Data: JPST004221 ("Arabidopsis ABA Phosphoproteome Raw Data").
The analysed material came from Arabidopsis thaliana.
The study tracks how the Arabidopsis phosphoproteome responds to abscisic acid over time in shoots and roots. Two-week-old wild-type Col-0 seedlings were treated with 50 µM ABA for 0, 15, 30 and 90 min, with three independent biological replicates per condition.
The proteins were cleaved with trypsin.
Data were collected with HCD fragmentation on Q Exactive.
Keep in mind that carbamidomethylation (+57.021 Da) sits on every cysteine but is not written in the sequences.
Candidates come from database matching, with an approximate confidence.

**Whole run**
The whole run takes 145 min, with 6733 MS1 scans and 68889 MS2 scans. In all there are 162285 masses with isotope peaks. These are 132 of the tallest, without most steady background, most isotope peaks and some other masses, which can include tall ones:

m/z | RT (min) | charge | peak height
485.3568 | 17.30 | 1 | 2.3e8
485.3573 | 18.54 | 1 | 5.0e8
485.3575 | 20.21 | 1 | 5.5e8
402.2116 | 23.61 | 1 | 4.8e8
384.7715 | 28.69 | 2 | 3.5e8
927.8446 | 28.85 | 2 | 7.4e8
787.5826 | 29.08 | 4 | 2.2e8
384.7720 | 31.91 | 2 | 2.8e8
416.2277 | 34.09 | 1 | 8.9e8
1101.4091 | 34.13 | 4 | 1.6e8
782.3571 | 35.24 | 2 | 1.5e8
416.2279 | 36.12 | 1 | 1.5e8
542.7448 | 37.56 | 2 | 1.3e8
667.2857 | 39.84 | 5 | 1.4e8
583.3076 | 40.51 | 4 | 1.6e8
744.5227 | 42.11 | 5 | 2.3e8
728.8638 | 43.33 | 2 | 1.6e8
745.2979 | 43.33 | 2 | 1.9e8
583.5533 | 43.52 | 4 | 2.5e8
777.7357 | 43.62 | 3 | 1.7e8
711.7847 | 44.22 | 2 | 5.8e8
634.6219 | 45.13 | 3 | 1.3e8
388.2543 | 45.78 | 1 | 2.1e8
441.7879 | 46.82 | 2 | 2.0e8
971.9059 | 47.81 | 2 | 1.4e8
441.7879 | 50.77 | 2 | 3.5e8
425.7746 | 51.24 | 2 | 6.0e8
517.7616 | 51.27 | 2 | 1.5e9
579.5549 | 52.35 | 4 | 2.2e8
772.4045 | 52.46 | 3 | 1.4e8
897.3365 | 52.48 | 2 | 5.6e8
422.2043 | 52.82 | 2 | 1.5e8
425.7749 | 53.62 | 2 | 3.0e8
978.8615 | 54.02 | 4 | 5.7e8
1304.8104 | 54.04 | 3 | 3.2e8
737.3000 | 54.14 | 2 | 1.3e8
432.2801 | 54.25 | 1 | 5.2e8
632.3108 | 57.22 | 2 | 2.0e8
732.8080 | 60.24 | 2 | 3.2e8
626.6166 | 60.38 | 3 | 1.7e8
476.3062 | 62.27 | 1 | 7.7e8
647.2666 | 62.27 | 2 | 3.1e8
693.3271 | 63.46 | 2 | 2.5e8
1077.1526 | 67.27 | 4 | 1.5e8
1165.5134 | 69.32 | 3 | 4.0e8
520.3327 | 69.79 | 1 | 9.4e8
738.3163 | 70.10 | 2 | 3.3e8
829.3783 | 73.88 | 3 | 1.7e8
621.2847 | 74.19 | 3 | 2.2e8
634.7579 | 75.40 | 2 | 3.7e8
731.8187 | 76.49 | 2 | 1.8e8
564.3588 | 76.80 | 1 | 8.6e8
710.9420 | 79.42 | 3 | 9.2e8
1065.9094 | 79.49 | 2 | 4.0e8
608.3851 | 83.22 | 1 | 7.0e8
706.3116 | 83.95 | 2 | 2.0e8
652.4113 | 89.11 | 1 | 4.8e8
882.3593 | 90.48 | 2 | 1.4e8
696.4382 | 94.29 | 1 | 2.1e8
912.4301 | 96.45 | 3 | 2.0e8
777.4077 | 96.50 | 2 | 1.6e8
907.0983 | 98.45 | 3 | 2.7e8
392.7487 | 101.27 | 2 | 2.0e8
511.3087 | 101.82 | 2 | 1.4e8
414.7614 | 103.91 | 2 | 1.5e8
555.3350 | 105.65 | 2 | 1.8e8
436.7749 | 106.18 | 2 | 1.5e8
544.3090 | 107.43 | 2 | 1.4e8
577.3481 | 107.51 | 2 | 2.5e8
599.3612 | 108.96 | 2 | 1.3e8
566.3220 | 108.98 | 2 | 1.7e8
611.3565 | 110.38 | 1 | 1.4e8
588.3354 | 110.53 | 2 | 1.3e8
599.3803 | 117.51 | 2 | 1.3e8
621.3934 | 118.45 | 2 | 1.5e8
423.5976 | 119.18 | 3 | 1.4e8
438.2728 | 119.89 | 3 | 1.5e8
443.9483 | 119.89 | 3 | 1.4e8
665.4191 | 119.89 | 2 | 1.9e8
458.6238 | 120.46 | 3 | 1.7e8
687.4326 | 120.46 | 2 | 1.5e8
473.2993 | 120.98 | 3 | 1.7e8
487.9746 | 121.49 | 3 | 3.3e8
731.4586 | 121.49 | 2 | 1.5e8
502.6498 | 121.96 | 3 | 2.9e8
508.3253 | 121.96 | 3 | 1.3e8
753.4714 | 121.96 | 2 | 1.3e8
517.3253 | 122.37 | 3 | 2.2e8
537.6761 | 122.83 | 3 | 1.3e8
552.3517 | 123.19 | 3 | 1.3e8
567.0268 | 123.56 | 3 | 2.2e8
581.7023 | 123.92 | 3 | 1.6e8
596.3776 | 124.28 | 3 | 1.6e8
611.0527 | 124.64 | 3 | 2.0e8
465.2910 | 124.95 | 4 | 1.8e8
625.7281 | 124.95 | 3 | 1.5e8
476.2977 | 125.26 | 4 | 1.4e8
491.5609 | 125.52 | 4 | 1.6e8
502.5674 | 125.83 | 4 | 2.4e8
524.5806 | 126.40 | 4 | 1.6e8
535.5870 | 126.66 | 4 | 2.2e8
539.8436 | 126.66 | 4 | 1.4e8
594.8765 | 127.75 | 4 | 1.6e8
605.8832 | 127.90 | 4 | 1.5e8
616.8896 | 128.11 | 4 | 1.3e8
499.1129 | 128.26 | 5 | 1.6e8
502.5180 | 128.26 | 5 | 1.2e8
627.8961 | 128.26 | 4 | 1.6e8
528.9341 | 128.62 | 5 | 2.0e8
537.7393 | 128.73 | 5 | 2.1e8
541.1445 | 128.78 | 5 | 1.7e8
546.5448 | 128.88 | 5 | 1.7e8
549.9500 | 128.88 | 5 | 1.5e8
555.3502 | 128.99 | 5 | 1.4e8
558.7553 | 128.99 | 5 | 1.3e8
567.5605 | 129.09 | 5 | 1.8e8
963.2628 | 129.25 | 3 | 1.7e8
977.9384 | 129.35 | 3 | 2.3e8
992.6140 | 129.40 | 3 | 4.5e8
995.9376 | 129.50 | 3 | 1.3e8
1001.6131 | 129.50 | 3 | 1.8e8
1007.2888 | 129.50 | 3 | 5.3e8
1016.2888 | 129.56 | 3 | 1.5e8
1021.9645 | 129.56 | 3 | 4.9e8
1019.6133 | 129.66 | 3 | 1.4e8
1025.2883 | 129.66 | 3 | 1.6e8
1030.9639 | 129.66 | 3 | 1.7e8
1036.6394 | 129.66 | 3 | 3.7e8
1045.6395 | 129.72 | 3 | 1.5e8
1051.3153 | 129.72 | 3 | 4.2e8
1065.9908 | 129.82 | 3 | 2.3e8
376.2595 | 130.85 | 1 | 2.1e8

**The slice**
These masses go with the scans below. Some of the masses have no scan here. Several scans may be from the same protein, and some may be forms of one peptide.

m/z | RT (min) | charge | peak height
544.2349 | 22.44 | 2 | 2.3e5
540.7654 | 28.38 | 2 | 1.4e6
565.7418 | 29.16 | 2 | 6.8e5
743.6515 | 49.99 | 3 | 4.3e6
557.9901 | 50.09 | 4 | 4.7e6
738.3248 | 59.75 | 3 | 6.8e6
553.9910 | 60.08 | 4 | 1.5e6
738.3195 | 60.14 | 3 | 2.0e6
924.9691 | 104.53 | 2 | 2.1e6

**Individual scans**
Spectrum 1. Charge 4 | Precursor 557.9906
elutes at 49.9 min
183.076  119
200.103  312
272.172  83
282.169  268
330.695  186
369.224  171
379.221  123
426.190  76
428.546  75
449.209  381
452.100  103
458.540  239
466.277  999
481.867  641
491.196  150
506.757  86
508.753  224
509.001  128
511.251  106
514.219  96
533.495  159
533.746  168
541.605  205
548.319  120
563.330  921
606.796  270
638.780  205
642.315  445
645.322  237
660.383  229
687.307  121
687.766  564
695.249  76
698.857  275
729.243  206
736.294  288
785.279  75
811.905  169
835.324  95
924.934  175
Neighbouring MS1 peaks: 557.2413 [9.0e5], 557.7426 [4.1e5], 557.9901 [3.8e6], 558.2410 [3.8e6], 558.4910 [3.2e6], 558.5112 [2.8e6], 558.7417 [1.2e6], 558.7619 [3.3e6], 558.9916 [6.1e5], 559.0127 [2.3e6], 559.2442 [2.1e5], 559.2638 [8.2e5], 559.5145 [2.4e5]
Rank 1: HM(ox)S(ph)PPT(ph)PPKAAT(ph)PPPPPPR
How sure: 0.85
Matched peaks:
272.172 y2
282.169 y5++
330.695 y6++
369.224 y3
379.221 y7++
452.100 b3
466.277 y4
533.495 p-H3PO4++++
533.746 p-H3PO4++++ isotope
563.330 y5
660.383 y6
687.766 b12-H3PO4++
729.243 b6-H3PO4
736.294 b13-H3PO4++
785.279 b13++

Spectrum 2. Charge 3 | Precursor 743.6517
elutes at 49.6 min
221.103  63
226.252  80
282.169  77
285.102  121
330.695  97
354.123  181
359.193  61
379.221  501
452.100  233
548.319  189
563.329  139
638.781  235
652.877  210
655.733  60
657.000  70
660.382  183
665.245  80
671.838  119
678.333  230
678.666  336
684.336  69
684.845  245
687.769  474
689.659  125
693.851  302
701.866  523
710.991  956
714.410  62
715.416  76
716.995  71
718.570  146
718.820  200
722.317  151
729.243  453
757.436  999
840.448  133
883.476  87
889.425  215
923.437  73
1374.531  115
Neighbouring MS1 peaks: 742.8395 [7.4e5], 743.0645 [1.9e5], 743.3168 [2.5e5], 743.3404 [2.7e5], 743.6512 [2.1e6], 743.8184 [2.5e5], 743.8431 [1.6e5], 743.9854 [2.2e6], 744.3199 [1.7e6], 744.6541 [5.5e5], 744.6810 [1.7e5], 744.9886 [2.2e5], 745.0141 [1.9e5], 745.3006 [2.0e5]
Same neutral mass as scan 1, in a different charge state and at about the same time. Recurring here: that scan's b3, y5, y5++, y6, y6++ and y7++.
Rank 1: HM(ox)S(ph)PPT(ph)PPKAAT(ph)PPPPPPR
How sure: 0.90
Matched peaks:
221.103 b2-CH4SO
282.169 y5++
285.102 b2
330.695 y6++
354.123 b3-H3PO4
379.221 y7++
452.100 b3
563.329 y5
652.877 y13-H3PO4++
660.382 y6
687.769 b12-H3PO4++
701.866 y13++
710.991 p-H3PO4+++
722.317 p-CH4SO+++
729.243 b6-H3PO4
757.436 y7
889.425 y16++
1374.531 b12-H3PO4

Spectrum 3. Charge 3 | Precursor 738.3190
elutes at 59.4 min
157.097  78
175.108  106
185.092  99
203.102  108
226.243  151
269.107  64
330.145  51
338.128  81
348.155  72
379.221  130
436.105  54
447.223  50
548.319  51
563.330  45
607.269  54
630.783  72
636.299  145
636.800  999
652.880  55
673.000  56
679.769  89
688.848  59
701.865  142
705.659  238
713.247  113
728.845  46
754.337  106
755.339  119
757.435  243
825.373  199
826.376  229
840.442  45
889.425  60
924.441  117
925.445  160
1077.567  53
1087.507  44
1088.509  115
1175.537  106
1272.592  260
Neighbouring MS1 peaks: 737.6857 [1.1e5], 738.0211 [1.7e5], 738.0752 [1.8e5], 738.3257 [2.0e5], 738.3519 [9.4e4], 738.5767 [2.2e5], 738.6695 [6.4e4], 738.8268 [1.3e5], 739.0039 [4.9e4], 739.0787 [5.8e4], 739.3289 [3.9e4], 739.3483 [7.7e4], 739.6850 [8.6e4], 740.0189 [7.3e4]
Against scan 2, this peptide measures about 16.00 Da lighter. Shared peaks include that scan's y5, y7, y7++, y13++ and y16++. Moved by the same mass: that scan's b2 to 269.107, b3 to 436.105.
Rank 1: HMS(ph)PPT(ph)PPKAAT(ph)PPPPPPR
How sure: 0.90
Matched peaks:
269.107 b2
338.128 b3-H3PO4
379.221 y7++
436.105 b3
563.330 y5
652.880 y13-H3PO4++
679.769 b12-H3PO4++
701.865 y13++
705.659 p-H3PO4+++
713.247 b6-H3PO4
757.435 y7
840.442 y16-H3PO4++
889.425 y16++

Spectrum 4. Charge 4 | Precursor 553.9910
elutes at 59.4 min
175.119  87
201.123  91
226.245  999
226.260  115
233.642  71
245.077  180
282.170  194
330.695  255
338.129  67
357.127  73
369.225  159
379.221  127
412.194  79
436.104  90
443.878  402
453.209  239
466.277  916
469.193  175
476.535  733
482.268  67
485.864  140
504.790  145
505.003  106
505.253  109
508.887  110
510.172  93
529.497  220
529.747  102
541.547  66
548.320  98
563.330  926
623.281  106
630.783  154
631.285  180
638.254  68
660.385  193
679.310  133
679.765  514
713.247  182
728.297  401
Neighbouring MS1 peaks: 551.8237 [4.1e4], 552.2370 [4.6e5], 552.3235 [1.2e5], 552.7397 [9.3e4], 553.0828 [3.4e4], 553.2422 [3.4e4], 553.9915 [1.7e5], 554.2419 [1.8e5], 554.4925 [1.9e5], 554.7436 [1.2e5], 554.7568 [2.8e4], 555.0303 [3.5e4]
The same neutral mass as scan 3, in a different charge state and at about the same time. Shared peaks include scan 3's b3, y5 and y7++.
Rank 1: HMS(ph)PPT(ph)PPKAAT(ph)PPPPPPR
How sure: 0.95
Matched peaks:
175.119 y1
233.642 y4++
282.170 y5++
330.695 y6++
338.129 b3-H3PO4
357.127 b6-H3PO4++
369.225 y3
379.221 y7++
436.104 b3
466.277 y4
505.253 y9++
529.497 p-H3PO4++++
529.747 p-H3PO4++++ isotope
563.330 y5
638.254 b11++
660.385 y6
679.765 b12-H3PO4++
713.247 b6-H3PO4
728.297 b13-H3PO4++

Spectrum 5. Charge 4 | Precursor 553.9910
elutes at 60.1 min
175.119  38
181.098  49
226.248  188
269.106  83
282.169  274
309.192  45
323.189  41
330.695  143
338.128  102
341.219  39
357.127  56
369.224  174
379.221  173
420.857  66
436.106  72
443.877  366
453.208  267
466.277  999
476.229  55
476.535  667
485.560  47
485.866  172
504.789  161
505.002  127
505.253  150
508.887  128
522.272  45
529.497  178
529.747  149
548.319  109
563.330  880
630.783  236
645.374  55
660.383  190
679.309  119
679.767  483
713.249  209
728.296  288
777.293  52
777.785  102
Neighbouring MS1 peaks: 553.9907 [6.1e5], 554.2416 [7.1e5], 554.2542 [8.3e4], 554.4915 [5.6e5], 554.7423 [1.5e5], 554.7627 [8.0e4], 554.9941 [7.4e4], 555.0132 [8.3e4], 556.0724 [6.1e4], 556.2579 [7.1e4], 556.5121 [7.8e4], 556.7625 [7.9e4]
The same precursor as scan 4. Recurring here: scan 4's y1, y3, y4, y5, y5++, y6, y6++ and y7++.
Rank 1: HMS(ph)PPT(ph)PPKAAT(ph)PPPPPPR
How sure: 0.98
Matched peaks:
175.119 y1
269.106 b2
282.169 y5++
330.695 y6++
338.128 b3-H3PO4
357.127 b6-H3PO4++
369.224 y3
379.221 y7++
436.106 b3
466.277 y4
529.497 p-H3PO4++++
529.747 p-H3PO4++++ isotope
563.330 y5
660.383 y6
679.767 b12-H3PO4++
713.249 b6-H3PO4
728.296 b13-H3PO4++
777.293 b13++

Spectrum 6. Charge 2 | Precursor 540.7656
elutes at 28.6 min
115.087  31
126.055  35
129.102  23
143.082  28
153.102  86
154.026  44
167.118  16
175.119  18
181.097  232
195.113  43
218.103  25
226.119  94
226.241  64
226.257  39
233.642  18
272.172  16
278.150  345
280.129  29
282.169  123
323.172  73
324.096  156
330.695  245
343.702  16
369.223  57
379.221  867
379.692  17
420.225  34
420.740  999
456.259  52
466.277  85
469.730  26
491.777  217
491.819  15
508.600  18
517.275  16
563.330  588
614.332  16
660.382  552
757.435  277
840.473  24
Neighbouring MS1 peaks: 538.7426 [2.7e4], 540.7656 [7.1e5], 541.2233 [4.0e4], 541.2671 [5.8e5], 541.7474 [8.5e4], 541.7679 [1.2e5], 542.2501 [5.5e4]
Against scan 4, the neutral mass is about 1132.42 Da lighter. The peaks in common include that scan's y1, y3, y4, y5, y5++, y6, y6++ and y7++.
Rank 1: AAT(ph)PPPPPPR
How sure: 0.99
Matched peaks:
115.087 a2
143.082 b2
167.118 int. PP-CO
175.119 y1
195.113 int. PP
226.119 b3-H3PO4
272.172 y2
282.169 y5++
323.172 b4-H3PO4
324.096 b3
330.695 y6++
369.223 y3
379.221 y7++
420.225 b5-H3PO4
420.740 y8-H3PO4++
456.259 y9-H3PO4++
466.277 y4
469.730 y8++
491.777 p-H3PO4++
517.275 b6-H3PO4
563.330 y5
614.332 b7-H3PO4
660.382 y6
757.435 y7
840.473 y8-H3PO4

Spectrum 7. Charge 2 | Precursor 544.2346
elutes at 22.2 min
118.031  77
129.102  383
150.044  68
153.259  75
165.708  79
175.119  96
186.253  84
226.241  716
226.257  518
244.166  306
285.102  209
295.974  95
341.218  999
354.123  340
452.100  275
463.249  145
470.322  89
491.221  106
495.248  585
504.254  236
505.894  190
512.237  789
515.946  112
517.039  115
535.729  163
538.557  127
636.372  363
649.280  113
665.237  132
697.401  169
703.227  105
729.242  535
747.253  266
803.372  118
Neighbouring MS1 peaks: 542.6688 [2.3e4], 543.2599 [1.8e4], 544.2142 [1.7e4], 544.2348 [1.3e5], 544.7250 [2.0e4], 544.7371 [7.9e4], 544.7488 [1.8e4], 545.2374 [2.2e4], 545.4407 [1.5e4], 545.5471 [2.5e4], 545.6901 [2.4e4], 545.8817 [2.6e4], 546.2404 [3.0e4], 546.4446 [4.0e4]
Rank 1: HM(ox)S(ph)PPTPPK
How sure: 0.98
Matched peaks:
129.102 y1-H2O
244.166 y2
285.102 b2
341.218 y3
354.123 b3-H3PO4
452.100 b3
495.248 p-H3PO4++
512.237 p-CH4SO++
636.372 y6
649.280 b6-H3PO4
729.242 b6-H2O
747.253 b6
803.372 y7

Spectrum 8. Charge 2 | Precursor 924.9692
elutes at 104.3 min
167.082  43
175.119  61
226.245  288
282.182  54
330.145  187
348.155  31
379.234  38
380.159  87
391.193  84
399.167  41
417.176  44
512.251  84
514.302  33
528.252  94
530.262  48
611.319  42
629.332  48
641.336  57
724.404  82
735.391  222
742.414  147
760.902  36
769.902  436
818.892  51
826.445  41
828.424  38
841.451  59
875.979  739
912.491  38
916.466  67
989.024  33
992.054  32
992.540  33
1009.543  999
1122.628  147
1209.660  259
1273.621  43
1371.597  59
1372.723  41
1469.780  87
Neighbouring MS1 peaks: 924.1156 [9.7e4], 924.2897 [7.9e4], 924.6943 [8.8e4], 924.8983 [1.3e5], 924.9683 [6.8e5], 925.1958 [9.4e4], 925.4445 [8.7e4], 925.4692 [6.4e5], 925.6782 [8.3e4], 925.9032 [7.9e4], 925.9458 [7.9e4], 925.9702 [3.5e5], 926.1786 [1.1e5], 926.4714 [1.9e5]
Rank 1: VLS(ph)PYSLPASLLHSER
How sure: 0.99
Matched peaks:
175.119 y1
282.182 b3-H3PO4
330.145 int. PYS-H2O
348.155 int. PYS
379.234 b4-H3PO4
380.159 b3
391.193 y3
528.252 y4
629.332 b6-H3PO4
641.336 y5
724.404 b14-H3PO4++
735.391 y13++
742.414 b7-H3PO4
769.902 y14-H3PO4++
818.892 y14++
826.445 y15-H3PO4++
841.451 y7
875.979 p-H3PO4++
912.491 y8
1009.543 y9
1122.628 y10
1209.660 y11
1372.723 y12
1469.780 y13

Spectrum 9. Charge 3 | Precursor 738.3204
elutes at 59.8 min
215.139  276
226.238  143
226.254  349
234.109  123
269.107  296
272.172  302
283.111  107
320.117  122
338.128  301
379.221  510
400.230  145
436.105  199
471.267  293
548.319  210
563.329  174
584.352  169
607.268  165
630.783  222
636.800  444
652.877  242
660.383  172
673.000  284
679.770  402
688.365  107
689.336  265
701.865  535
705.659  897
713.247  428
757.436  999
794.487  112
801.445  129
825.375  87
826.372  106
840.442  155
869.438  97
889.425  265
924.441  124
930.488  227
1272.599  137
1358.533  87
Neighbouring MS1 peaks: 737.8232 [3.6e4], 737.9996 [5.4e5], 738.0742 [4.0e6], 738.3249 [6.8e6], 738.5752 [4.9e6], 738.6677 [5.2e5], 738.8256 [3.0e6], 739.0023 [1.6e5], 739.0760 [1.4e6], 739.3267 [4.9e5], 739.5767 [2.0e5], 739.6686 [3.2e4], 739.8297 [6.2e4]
Same precursor as scan 3 and at about the same time. Recurring here: scan 3's b2, b3, y5, y7, y7++, y13++ and y16++.
Rank 1: HMS(ph)PPT(ph)PPKAAT(ph)PPPPPPR
How sure: 0.90
Matched peaks:
269.107 b2
272.172 y2
338.128 b3-H3PO4
379.221 y7++
436.105 b3
563.329 y5
652.877 y13-H3PO4++
660.383 y6
679.770 b12-H3PO4++
701.865 y13++
705.659 p-H3PO4+++
713.247 b6-H3PO4
757.436 y7
840.442 y16-H3PO4++
889.425 y16++
1358.533 b12-H3PO4

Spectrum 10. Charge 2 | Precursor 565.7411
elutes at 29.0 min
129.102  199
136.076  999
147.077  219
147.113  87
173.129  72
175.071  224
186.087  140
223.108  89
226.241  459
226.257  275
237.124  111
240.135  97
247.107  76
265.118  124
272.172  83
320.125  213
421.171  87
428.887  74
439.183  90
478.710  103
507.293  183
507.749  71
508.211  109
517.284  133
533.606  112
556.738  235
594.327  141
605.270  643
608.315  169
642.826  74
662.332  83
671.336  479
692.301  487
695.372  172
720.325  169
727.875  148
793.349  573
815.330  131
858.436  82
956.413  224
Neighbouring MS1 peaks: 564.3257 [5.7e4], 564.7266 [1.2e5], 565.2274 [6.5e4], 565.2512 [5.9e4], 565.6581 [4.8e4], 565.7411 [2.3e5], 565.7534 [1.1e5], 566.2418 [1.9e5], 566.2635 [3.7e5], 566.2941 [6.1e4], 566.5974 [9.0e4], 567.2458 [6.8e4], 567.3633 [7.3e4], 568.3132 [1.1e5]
Rank 1: SSYTSPPS(ph)PK
How sure: 0.99
Matched peaks:
129.102 y1-H2O
136.076 imm Y
147.077 a2
147.113 y1
175.071 b2
237.124 int. YT-CO
247.107 int. YT-H2O
265.118 int. YT
320.125 b3-H2O
421.171 b4-H2O
439.183 b4
478.710 y8++
507.293 y5-H3PO4
556.738 p-H2O++
594.327 y6-H3PO4
605.270 y5
692.301 y6
695.372 y7-H3PO4
720.325 b7
793.349 y7
858.436 y8-H3PO4
956.413 y8

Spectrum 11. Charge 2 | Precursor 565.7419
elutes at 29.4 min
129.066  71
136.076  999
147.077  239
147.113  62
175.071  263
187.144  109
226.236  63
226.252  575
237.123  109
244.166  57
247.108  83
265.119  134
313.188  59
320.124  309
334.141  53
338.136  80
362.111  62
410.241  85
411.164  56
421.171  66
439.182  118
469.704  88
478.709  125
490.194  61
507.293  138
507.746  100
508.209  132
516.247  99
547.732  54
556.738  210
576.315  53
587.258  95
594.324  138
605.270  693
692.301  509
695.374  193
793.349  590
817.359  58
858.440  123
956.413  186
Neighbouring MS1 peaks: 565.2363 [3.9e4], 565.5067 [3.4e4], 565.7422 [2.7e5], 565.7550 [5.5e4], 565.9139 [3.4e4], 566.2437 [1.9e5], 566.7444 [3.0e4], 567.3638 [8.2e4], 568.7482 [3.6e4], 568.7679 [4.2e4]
Same precursor as scan 10 and at about the same time. Shared peaks include that scan's b2, b4, y1, y5, y6, y7, y8 and y8++.
Rank 1: SSYTSPPS(ph)PK
How sure: 0.99
Matched peaks:
136.076 imm Y
147.077 a2
147.113 y1
175.071 b2
237.123 int. YT-CO
244.166 y2
247.108 int. YT-H2O
265.119 int. YT
313.188 y3-H3PO4
320.124 b3-H2O
338.136 b3
362.111 int. PPS(ph)
410.241 y4-H3PO4
411.164 y3
421.171 b4-H2O
439.182 b4
469.704 y8-H2O++
478.709 y8++
507.293 y5-H3PO4
556.738 p-H2O++
587.258 y5-H2O
594.324 y6-H3PO4
605.270 y5
692.301 y6
695.374 y7-H3PO4
793.349 y7
858.440 y8-H3PO4
956.413 y8

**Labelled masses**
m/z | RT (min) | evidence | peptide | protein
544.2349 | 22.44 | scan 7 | HM(ox)S(ph)PPTPPK | Putative extensin (Q9ZNU3)
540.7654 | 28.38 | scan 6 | AAT(ph)PPPPPPR | Putative extensin (Q9ZNU3)
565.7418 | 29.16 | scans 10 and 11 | SSYTSPPS(ph)PK | Putative extensin (Q9ZNU3)
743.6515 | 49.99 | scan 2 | HM(ox)S(ph)PPT(ph)PPKAAT(ph)PPPPPPR | Putative extensin (Q9ZNU3)
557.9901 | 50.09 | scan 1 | HM(ox)S(ph)PPT(ph)PPKAAT(ph)PPPPPPR | Putative extensin (Q9ZNU3)
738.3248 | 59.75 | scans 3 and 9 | HMS(ph)PPT(ph)PPKAAT(ph)PPPPPPR | Putative extensin (Q9ZNU3)
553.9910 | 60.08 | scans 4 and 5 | HMS(ph)PPT(ph)PPKAAT(ph)PPPPPPR | Putative extensin (Q9ZNU3)
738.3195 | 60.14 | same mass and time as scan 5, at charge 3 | HMS(ph)PPT(ph)PPKAAT(ph)PPPPPPR | Putative extensin (Q9ZNU3)
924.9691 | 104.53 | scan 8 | VLS(ph)PYSLPASLLHSER | Putative extensin (Q9ZNU3)

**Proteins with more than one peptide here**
- Scans 1, 2, 3, 4, 5, 6, 7, 8, 9, 10 and 11: 5 peptides of Putative extensin (At2g46630, Q9ZNU3). These scans cover residues 100-128 and 176-191 of its 394 residues.